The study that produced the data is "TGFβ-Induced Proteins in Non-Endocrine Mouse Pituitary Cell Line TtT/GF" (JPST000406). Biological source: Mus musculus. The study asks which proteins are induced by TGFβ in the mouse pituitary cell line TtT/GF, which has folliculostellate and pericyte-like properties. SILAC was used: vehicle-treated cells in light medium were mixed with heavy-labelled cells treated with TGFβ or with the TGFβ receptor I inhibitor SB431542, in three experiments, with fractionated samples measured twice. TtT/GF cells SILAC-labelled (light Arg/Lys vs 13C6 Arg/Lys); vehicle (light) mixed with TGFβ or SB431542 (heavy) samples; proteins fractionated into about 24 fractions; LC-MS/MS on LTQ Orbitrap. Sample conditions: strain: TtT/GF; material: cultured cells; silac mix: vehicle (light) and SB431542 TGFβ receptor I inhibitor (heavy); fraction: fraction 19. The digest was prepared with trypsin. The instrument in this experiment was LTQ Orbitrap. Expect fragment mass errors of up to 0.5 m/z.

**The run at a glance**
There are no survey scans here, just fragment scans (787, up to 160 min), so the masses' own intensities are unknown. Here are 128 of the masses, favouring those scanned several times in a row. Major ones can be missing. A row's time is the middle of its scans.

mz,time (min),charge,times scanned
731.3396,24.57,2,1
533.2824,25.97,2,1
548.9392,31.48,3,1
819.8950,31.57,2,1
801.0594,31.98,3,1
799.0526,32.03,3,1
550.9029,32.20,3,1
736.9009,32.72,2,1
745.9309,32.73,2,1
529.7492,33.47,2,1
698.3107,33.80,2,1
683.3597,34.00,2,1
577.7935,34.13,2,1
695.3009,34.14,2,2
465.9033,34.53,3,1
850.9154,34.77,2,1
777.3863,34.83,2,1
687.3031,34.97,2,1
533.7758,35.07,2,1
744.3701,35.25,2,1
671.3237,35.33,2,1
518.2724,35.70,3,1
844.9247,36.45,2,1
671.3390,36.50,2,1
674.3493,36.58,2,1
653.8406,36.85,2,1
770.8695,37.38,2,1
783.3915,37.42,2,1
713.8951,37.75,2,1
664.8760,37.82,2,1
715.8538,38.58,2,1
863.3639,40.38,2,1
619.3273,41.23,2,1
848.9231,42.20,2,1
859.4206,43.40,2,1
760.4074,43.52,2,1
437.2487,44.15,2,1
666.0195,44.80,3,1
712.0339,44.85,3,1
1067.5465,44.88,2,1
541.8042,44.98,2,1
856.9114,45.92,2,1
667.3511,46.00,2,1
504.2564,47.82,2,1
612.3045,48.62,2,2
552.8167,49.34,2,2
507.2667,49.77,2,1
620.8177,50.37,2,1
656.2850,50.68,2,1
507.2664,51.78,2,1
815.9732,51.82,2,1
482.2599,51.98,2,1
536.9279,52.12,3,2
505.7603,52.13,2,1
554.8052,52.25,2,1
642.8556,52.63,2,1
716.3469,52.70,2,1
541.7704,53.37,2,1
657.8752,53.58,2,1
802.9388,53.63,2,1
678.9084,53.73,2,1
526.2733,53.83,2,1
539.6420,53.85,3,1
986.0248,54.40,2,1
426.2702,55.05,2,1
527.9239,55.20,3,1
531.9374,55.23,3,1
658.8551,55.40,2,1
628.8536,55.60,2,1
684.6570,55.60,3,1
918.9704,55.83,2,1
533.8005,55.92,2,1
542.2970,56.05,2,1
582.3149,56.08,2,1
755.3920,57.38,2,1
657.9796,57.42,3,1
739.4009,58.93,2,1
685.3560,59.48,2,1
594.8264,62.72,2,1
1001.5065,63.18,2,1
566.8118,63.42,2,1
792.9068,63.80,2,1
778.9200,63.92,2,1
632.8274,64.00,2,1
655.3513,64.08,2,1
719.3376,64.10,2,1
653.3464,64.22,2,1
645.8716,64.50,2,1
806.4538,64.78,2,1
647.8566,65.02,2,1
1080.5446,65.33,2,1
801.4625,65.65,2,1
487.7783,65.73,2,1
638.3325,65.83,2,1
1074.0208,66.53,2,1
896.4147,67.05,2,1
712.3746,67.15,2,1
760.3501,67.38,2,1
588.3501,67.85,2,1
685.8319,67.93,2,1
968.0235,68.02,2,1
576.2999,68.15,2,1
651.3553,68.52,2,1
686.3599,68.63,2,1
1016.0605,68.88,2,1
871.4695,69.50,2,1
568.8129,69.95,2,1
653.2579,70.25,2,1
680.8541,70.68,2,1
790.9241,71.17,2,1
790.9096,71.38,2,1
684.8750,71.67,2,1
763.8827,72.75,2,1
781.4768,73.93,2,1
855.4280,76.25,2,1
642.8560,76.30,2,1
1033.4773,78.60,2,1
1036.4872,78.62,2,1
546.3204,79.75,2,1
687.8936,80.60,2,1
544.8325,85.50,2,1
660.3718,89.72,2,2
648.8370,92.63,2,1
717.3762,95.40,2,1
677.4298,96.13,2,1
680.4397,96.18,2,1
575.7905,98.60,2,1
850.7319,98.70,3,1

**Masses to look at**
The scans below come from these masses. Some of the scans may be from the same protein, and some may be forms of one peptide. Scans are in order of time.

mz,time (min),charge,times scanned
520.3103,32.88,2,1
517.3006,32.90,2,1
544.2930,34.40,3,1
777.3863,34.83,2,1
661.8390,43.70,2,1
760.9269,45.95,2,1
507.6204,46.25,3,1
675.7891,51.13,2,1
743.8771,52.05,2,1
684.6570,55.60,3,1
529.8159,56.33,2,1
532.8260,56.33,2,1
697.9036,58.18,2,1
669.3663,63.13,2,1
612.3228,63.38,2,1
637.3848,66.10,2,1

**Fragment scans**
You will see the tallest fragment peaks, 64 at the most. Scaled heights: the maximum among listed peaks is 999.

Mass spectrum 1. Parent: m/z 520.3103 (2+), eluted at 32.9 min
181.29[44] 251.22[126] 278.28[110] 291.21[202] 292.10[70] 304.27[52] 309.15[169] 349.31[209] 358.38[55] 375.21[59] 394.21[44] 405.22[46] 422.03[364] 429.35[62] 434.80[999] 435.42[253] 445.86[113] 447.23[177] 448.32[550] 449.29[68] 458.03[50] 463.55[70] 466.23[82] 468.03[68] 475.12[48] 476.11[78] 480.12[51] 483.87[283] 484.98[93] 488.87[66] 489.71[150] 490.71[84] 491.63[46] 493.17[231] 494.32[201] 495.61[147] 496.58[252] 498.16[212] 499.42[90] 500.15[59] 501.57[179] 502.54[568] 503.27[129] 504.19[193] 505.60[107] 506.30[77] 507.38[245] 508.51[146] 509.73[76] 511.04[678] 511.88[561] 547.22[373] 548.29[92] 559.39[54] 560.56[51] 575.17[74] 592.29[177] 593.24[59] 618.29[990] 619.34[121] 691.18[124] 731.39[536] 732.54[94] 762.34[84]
Call: NGHLAVVAPR[+6.0201]
Estimated confidence: 99%
Protein: Unconventional myosin-Ic (Myo1c, Q9WTI7)
Annotated peaks: [(278.28, "y2"), (349.31, "y3"), (448.32, "y4"), (547.22, "y5"), (618.29, "y6"), (731.39, "y7"), (434.80, "y8²⁺"), (309.15, "b3"), (422.03, "b4"), (493.17, "b5"), (592.29, "b6"), (691.18, "b7"), (762.34, "b8"), (405.22, "b4-NH3"), (475.12, "b5-H2O"), (476.11, "b5-NH3"), (575.17, "b6-NH3"), (394.21, "a4"), (511.04, "p-H2O²⁺"), (449.29, "y4 isotope"), (548.29, "y5 isotope"), (593.24, "b6 isotope"), (619.34, "y6 isotope"), (732.54, "y7 isotope")]

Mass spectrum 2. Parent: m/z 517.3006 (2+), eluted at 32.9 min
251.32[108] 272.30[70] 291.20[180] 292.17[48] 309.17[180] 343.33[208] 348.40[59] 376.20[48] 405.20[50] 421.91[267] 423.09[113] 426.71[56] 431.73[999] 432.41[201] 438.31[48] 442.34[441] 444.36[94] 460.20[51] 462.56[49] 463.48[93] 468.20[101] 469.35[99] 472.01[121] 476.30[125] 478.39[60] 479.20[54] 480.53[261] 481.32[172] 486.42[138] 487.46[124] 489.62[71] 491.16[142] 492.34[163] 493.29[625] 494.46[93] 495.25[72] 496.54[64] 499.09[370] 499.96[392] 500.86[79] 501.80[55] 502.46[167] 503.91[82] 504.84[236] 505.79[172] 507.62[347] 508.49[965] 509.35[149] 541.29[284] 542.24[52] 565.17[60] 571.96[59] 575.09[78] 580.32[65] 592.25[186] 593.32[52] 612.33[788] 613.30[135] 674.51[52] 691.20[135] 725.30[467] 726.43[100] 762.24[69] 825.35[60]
Against scan 1, the neutral mass is about 6.02 Da lighter. The peaks in common include scan 1's b3, b5, b6, b7 and b8. Shifted by that mass: that scan's y2 to 272.30, y3 to 343.33, y4 to 442.34, y5 to 541.29, y6 to 612.33.
Call: NGHLAVVAPR
Estimated confidence: 99%
Protein: Unconventional myosin-Ic (Myo1c, Q9WTI7)
Annotated peaks: [(272.30, "y2"), (343.33, "y3"), (442.34, "y4"), (541.29, "y5"), (612.33, "y6"), (725.30, "y7"), (431.73, "y8²⁺"), (460.20, "y9²⁺"), (309.17, "b3"), (493.29, "b5"), (592.25, "b6"), (691.20, "b7"), (762.24, "b8"), (291.20, "b3-H2O"), (405.20, "b4-NH3"), (508.49, "p-H2O²⁺"), (494.46, "b5 isotope"), (542.24, "y5 isotope"), (593.32, "b6 isotope"), (613.30, "y6 isotope"), (726.43, "y7 isotope")]

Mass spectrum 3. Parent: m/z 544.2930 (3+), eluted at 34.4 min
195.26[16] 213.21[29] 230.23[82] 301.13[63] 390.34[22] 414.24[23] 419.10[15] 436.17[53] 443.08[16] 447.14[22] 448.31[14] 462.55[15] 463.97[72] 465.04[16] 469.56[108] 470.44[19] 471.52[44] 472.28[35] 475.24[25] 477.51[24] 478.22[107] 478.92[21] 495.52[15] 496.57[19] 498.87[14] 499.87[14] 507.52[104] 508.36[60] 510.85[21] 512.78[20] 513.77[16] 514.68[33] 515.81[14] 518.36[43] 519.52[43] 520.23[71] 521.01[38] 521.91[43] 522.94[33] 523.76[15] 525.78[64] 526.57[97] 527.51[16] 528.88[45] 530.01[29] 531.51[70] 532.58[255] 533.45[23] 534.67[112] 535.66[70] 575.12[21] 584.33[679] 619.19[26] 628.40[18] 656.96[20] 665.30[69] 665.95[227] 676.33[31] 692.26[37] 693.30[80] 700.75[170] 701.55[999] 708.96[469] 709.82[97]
Call: TQAYPDQK[+6.0201]PGTSGLR[+6.0201]
Estimated confidence: 99%
Protein: Phosphoglucomutase-1 (Pgm1, Q9D0F9)
Annotated peaks: [(693.30, "y7"), (414.24, "y8²⁺"), (478.22, "y9²⁺"), (584.33, "y11²⁺"), (665.95, "y12²⁺"), (701.55, "y13²⁺"), (230.23, "b2"), (301.13, "b3"), (469.56, "b8²⁺ or y9-H2O²⁺")]

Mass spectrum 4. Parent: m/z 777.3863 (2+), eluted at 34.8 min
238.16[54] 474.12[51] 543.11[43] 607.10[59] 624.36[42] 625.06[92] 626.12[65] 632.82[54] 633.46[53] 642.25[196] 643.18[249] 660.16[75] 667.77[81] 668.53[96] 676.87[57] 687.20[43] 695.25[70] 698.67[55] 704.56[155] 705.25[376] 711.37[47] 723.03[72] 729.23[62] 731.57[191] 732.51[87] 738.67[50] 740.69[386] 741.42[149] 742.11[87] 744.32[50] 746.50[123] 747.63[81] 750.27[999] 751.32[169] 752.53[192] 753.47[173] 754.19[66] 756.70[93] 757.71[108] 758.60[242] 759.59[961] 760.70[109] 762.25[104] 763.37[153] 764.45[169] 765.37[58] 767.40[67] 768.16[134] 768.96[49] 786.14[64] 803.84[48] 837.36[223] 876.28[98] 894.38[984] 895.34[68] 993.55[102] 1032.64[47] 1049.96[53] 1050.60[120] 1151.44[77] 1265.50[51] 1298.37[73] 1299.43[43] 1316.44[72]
Call: NSSNTGVGSPSNTIGR[+6.0201]
Estimated confidence: 99%
Protein: CLIP-associating protein 1 (Clasp1, Q80TV8)
Annotated peaks: [(238.16, "y2"), (750.27, "y7"), (837.36, "y8"), (894.38, "y9"), (993.55, "y10"), (1050.60, "y11"), (1151.44, "y12"), (1265.50, "y13"), (633.46, "y13²⁺"), (676.87, "y14²⁺"), (660.16, "b7"), (1316.44, "b14"), (667.77, "y14-H2O²⁺"), (543.11, "b6-H2O"), (642.25, "b7-H2O"), (643.18, "b7-NH3"), (786.14, "b9-H2O"), (768.16, "p-H2O²⁺"), (751.32, "y7 isotope"), (895.34, "y9 isotope")]

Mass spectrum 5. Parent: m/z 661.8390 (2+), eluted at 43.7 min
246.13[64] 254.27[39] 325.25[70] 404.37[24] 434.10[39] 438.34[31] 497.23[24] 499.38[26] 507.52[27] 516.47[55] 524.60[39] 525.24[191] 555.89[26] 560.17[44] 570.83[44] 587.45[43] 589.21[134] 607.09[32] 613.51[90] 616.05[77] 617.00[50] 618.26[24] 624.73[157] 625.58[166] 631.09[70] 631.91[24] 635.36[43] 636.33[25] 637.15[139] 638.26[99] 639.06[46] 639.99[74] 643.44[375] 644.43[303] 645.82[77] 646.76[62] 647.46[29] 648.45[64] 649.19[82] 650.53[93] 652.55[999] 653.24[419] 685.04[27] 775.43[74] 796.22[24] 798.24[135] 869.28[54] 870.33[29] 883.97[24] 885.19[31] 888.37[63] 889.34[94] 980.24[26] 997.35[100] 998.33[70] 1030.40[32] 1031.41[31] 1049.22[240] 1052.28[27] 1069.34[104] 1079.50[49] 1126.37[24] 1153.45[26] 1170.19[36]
Call: C[+57.0215]IC[+57.0215]NHLSLATK[+6.0201]
Estimated confidence: 99%
Protein: Secernin-1 (Scrn1, Q9CZC8)
Annotated peaks: [(325.25, "y3"), (525.24, "y5"), (638.26, "y6"), (775.43, "y7"), (889.34, "y8"), (434.10, "b3"), (685.04, "b5"), (798.24, "b6"), (885.19, "b7"), (998.33, "b8"), (1069.34, "b9"), (980.24, "b8-H2O"), (1052.28, "b9-NH3"), (1153.45, "b10-NH3"), (246.13, "a2"), (652.55, "p-H2O²⁺"), (639.06, "y6 isotope")]

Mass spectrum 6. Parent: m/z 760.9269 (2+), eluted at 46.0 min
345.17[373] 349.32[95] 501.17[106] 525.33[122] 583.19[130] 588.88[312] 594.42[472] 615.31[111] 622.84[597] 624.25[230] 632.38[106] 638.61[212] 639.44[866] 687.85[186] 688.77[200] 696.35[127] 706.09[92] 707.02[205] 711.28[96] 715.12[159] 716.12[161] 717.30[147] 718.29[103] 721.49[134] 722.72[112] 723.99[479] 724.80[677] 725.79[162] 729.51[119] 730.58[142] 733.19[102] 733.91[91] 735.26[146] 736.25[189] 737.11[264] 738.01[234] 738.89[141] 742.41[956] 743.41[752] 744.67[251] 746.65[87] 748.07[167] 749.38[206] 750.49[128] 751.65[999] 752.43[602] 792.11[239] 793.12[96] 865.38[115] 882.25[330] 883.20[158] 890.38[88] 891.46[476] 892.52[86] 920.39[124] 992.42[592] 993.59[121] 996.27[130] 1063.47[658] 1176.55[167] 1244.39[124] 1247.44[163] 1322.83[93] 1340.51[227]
Call: C[+57.0215]LALATHDNPLK[+6.0201]R[+6.0201]
Estimated confidence: 99%
Protein: Sarcoplasmic/endoplasmic reticulum calcium ATPase 2 (Atp2a2, O55143)
Annotated peaks: [(525.33, "y4"), (639.44, "y5"), (891.46, "y7"), (992.42, "y8"), (1063.47, "y9"), (1176.55, "y10"), (588.88, "y10²⁺"), (1247.44, "y11"), (624.25, "y11²⁺"), (345.17, "b3"), (882.25, "b8"), (996.27, "b9"), (1340.51, "b12"), (749.38, "b7-H2O"), (501.17, "a5"), (751.65, "p-H2O²⁺"), (750.49, "b7-H2O isotope"), (883.20, "b8 isotope"), (892.52, "y7 isotope"), (993.59, "y8 isotope")]

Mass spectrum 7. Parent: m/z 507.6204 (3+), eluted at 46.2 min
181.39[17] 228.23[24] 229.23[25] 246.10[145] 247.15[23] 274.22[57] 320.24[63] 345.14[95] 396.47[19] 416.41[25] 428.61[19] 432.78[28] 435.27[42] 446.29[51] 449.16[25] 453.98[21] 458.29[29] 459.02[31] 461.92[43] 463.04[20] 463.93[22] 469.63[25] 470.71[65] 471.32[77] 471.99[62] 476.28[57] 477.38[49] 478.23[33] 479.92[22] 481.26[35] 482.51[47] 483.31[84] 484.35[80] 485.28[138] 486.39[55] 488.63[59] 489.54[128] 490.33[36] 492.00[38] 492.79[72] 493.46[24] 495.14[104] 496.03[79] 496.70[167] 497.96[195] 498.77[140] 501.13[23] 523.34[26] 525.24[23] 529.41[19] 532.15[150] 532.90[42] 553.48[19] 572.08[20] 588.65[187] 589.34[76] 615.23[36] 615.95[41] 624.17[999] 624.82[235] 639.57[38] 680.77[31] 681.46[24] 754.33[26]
Same neutral mass as scan 6, in a different charge state and at about the same time. The peaks in common include scan 6's b3, y5, y10²⁺ and y11²⁺.
Call: C[+57.0215]LALATHDNPLK[+6.0201]R[+6.0201]
Estimated confidence: 99%
Protein: Sarcoplasmic/endoplasmic reticulum calcium ATPase 2 (Atp2a2, O55143)
Annotated peaks: [(639.57, "y5"), (496.70, "y8²⁺"), (532.15, "y9²⁺"), (588.65, "y10²⁺"), (624.17, "y11²⁺"), (274.22, "b2"), (345.14, "b3"), (458.29, "b4"), (246.10, "a2")]

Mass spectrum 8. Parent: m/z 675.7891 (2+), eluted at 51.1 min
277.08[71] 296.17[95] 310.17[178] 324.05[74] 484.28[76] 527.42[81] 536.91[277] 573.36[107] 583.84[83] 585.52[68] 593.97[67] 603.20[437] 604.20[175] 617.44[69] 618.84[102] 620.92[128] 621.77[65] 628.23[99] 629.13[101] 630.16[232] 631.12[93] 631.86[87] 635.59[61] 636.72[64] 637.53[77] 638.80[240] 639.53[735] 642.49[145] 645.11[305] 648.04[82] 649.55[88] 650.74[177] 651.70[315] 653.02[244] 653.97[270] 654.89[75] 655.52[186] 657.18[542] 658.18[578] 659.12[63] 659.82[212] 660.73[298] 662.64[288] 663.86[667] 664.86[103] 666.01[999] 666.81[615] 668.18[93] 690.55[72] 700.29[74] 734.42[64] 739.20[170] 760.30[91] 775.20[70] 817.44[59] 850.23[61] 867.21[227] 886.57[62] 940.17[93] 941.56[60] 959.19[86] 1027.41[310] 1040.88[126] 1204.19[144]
Call: C[+57.0215]YC[+57.0215]QAMQVYK
Estimated confidence: 99%
Protein: Trafficking protein particle complex 8 (Trappc8, A0A286YCX6)
Annotated peaks: [(310.17, "y2"), (536.91, "y4"), (668.18, "y5"), (739.20, "y6"), (867.21, "y7"), (1027.41, "y8"), (324.05, "b2"), (1204.19, "b9"), (850.23, "y7-NH3"), (593.97, "b4-H2O")]

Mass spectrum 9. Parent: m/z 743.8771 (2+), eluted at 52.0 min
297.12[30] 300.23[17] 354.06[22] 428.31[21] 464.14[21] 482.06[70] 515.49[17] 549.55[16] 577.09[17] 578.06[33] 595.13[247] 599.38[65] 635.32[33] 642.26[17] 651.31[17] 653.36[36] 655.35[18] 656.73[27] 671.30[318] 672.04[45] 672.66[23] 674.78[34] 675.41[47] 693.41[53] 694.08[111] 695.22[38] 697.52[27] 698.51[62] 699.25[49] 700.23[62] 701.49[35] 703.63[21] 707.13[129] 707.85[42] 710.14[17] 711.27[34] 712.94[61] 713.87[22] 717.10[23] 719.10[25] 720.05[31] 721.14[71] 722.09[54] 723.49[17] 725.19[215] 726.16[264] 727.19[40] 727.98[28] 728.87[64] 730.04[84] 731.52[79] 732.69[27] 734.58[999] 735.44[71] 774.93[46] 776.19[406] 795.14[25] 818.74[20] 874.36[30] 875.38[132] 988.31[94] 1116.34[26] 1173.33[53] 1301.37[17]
Call: QGQGQLVTC[+57.0215]SGAFK[+6.0201]
Estimated confidence: 99%
Protein: DNA damage-binding protein 1 (Ddb1, Q3U1J4)
Annotated peaks: [(776.19, "y7"), (875.38, "y8"), (988.31, "y9"), (1173.33, "y11"), (711.27, "b7"), (297.12, "b3-NH3"), (482.06, "b5-NH3"), (595.13, "b6-NH3"), (694.08, "b7-NH3"), (795.14, "b8-NH3"), (734.58, "p-H2O²⁺"), (695.22, "b7-NH3 isotope")]

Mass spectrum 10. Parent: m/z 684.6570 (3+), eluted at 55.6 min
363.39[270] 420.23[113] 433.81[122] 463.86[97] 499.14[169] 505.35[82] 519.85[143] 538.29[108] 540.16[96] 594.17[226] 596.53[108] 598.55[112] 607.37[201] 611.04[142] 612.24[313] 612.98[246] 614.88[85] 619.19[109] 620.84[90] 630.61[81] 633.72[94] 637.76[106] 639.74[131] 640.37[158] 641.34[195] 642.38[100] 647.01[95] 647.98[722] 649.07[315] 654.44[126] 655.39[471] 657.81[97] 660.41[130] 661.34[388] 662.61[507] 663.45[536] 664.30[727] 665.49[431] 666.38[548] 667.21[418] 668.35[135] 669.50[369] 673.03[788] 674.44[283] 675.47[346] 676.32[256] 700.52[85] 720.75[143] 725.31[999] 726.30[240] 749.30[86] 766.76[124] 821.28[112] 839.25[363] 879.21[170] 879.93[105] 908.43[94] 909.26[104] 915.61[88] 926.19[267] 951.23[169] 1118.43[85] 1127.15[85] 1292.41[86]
Call: C[+57.0215]K[+6.0201]PGYWGLSASNPEGC[+57.0215]TR[+6.0201]
Estimated confidence: 85%
Other possibilities: another sequence or form [15%]
Protein: Laminin subunit alpha-5 (Lama5, Q61001)
Annotated peaks: [(725.31, "y6"), (363.39, "y6²⁺"), (839.25, "y7"), (420.23, "y7²⁺"), (926.19, "y8"), (463.86, "y8²⁺"), (720.75, "y13²⁺"), (879.21, "y16²⁺"), (612.24, "b5"), (607.37, "b11²⁺"), (664.30, "b12²⁺"), (821.28, "y7-H2O"), (908.43, "y8-H2O"), (909.26, "y8-NH3"), (594.17, "b5-H2O"), (655.39, "b12-H2O²⁺"), (499.14, "y4 or y9²⁺"), (726.30, "y6 isotope")]

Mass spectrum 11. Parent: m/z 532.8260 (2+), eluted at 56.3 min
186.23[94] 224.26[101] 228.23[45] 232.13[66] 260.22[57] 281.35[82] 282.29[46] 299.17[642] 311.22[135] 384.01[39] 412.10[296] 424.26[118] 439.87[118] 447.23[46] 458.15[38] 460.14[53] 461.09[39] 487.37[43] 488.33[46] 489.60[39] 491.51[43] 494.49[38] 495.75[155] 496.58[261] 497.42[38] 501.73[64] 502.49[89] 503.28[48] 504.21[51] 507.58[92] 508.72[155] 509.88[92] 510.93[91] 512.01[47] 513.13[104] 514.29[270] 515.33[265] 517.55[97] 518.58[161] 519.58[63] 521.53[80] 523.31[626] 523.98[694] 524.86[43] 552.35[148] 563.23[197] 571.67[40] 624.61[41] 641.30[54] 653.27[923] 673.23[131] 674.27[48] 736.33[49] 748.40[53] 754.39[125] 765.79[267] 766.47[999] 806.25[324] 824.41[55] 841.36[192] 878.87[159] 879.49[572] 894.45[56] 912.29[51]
Call: NALLTQISAK[+6.0201]
Estimated confidence: 99%
Protein: Golgb1 protein (Golgb1, B2RWW2)
Annotated peaks: [(224.26, "y2"), (311.22, "y3"), (424.26, "y4"), (552.35, "y5"), (653.27, "y6"), (766.47, "y7"), (879.49, "y8"), (186.23, "b2"), (299.17, "b3"), (412.10, "b4"), (513.13, "b5"), (641.30, "b6"), (754.39, "b7"), (841.36, "b8"), (912.29, "b9"), (748.40, "y7-H2O"), (736.33, "b7-H2O"), (824.41, "b8-NH3"), (894.45, "b9-H2O"), (523.98, "p-H2O²⁺")]

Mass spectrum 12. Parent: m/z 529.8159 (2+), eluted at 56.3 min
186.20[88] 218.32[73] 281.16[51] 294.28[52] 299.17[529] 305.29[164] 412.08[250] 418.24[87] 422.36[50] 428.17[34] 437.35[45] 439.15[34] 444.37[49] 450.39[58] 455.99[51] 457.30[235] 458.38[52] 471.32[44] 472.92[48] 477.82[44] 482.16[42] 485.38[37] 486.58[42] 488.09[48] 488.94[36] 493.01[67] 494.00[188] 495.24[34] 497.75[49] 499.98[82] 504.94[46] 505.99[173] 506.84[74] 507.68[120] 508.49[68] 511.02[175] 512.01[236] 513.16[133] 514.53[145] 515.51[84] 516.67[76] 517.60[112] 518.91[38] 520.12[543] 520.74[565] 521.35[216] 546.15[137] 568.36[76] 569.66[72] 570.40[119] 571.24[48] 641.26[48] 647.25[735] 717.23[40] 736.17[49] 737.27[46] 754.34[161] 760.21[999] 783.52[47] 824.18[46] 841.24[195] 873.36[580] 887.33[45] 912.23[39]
Compared with scan 11, the neutral mass is about 6.02 Da lighter. Shared peaks include scan 11's b2, b3, b4, b6, b7 and b8. Shifted by that mass: scan 11's y3 to 305.29, y4 to 418.24, y5 to 546.15, y6 to 647.25, y7 to 760.21.
Call: NALLTQISAK
Estimated confidence: 99%
Protein: Golgb1 protein (Golgb1, B2RWW2)
Annotated peaks: [(305.29, "y3"), (418.24, "y4"), (546.15, "y5"), (647.25, "y6"), (760.21, "y7"), (873.36, "y8"), (186.20, "b2"), (299.17, "b3"), (412.08, "b4"), (641.26, "b6"), (754.34, "b7"), (841.24, "b8"), (281.16, "b3-H2O"), (520.74, "p-H2O²⁺")]

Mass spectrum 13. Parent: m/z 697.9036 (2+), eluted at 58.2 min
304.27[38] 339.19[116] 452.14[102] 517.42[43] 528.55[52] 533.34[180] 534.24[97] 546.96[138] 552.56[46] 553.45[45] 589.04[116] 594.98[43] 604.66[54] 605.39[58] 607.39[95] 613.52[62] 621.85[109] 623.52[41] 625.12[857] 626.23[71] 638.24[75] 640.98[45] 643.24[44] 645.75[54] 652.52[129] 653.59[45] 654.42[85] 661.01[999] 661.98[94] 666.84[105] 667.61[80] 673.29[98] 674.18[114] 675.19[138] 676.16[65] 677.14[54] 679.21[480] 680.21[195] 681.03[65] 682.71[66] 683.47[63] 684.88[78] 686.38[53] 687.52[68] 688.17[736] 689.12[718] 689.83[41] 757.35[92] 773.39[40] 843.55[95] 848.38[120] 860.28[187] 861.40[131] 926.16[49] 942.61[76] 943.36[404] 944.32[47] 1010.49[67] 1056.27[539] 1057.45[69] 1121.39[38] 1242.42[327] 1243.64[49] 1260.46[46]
Call: NAAQR[+6.0201]PLGELWK[+6.0201]
Estimated confidence: 99%
Protein: Thymidylate kinase (Dtymk, P97930)
Annotated peaks: [(339.19, "y2"), (452.14, "y3"), (638.24, "y5"), (848.38, "y7"), (1010.49, "y8"), (605.39, "y10²⁺"), (640.98, "y11²⁺"), (546.96, "b5"), (757.35, "b7"), (943.36, "b9"), (1056.27, "b10"), (1242.42, "b11"), (621.85, "b11²⁺"), (944.32, "b9 isotope"), (1057.45, "b10 isotope")]

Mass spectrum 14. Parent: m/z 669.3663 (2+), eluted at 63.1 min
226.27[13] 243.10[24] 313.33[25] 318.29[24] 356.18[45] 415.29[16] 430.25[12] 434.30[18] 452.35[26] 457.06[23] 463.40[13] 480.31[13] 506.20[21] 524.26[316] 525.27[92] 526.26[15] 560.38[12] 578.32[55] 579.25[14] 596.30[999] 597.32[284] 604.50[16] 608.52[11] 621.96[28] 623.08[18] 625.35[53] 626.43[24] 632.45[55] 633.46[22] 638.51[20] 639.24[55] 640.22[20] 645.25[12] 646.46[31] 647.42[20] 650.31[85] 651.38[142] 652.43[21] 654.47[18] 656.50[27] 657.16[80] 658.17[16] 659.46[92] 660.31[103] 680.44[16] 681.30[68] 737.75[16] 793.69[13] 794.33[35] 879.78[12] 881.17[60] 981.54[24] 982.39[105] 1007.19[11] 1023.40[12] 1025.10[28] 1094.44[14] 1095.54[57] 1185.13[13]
Call: NQLTSLPSAIC[+57.0215]K[+6.0201]
Estimated confidence: 99%
Protein: Protein flightless-1 homolog (Flii, Q9JJ28)
Annotated peaks: [(681.30, "y6"), (794.33, "y7"), (982.39, "y9"), (1095.54, "y10"), (243.10, "b2"), (356.18, "b3"), (457.06, "b4"), (657.16, "b6"), (639.24, "b6-H2O"), (660.31, "p-H2O²⁺"), (658.17, "b6 isotope")]

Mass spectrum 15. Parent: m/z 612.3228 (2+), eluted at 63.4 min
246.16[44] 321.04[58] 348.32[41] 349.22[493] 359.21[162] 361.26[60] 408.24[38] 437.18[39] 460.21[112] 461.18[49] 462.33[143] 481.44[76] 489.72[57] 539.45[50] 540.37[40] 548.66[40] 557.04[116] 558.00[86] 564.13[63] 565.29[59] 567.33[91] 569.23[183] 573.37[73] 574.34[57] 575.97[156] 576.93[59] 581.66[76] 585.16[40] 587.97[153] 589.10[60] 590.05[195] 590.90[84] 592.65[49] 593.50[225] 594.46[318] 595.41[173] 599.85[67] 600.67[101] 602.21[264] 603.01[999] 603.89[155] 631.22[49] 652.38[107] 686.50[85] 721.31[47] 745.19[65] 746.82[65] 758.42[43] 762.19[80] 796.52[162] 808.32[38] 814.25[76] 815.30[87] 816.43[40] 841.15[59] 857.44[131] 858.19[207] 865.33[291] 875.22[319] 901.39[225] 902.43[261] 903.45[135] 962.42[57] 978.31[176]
Call: NMLGSQMLPAR[+6.0201]
Estimated confidence: 99%
Protein: WD repeat-containing protein 18 (Wdr18, Q4VBE8)
Annotated peaks: [(349.22, "y3"), (462.33, "y4"), (593.50, "y5"), (721.31, "y6"), (361.26, "y6²⁺"), (808.32, "y7"), (865.33, "y8"), (978.31, "y9"), (246.16, "b2"), (359.21, "b3"), (631.22, "b6"), (762.19, "b7"), (875.22, "b8"), (745.19, "b7-NH3"), (857.44, "b8-H2O"), (603.01, "p-H2O²⁺")]

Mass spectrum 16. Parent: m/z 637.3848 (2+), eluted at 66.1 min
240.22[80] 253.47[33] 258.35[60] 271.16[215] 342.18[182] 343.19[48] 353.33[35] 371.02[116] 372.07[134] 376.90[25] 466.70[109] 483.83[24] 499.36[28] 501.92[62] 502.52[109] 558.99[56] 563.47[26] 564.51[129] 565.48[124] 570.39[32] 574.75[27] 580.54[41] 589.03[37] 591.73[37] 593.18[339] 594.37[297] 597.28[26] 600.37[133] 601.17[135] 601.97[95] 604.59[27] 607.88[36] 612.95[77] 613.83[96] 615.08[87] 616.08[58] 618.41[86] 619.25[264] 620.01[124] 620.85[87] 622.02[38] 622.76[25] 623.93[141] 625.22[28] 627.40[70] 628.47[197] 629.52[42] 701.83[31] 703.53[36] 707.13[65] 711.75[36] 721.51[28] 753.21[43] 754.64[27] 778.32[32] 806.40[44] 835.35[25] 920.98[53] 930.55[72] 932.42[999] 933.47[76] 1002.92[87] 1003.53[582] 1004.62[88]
Call: NGVAPGAQILSIK[+6.0201]
Estimated confidence: 99%
Protein: Tripeptidyl-peptidase 2 (Tpp2, Q64514)
Annotated peaks: [(353.33, "y3"), (932.42, "y9"), (1003.53, "y10"), (502.52, "y10²⁺"), (271.16, "b3"), (342.18, "b4"), (628.47, "p-H2O²⁺"), (933.47, "y9 isotope"), (1004.62, "y10 isotope")]

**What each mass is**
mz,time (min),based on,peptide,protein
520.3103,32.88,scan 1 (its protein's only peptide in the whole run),NGHLAVVAPR[+6.0201],Myo1c (rests on one peptide)
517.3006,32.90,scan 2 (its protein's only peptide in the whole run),NGHLAVVAPR,Myo1c (rests on one peptide)
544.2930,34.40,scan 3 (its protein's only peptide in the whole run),TQAYPDQK[+6.0201]PGTSGLR[+6.0201],Pgm1 (rests on one peptide)
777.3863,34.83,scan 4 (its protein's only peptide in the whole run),NSSNTGVGSPSNTIGR[+6.0201],Clasp1 (rests on one peptide)
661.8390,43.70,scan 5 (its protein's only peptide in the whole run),C[+57.0215]IC[+57.0215]NHLSLATK[+6.0201],Scrn1 (rests on one peptide)
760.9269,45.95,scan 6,C[+57.0215]LALATHDNPLK[+6.0201]R[+6.0201],Atp2a2
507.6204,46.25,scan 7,C[+57.0215]LALATHDNPLK[+6.0201]R[+6.0201],Atp2a2
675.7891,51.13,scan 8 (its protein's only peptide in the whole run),C[+57.0215]YC[+57.0215]QAMQVYK,Trappc8 (rests on one peptide)
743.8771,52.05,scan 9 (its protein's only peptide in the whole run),QGQGQLVTC[+57.0215]SGAFK[+6.0201],Ddb1 (rests on one peptide)
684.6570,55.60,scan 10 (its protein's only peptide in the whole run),C[+57.0215]K[+6.0201]PGYWGLSASNPEGC[+57.0215]TR[+6.0201],Lama5 (rests on one peptide)
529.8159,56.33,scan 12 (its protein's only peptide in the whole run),NALLTQISAK,Golgb1 (rests on one peptide)
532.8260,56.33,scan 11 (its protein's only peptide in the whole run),NALLTQISAK[+6.0201],Golgb1 (rests on one peptide)
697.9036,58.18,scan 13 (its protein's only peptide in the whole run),NAAQR[+6.0201]PLGELWK[+6.0201],Dtymk (rests on one peptide)
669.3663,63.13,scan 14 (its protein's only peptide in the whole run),NQLTSLPSAIC[+57.0215]K[+6.0201],Flii (rests on one peptide)
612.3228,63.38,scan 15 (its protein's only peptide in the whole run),NMLGSQMLPAR[+6.0201],Wdr18 (rests on one peptide)
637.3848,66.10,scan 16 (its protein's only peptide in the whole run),NGVAPGAQILSIK[+6.0201],Tpp2 (rests on one peptide)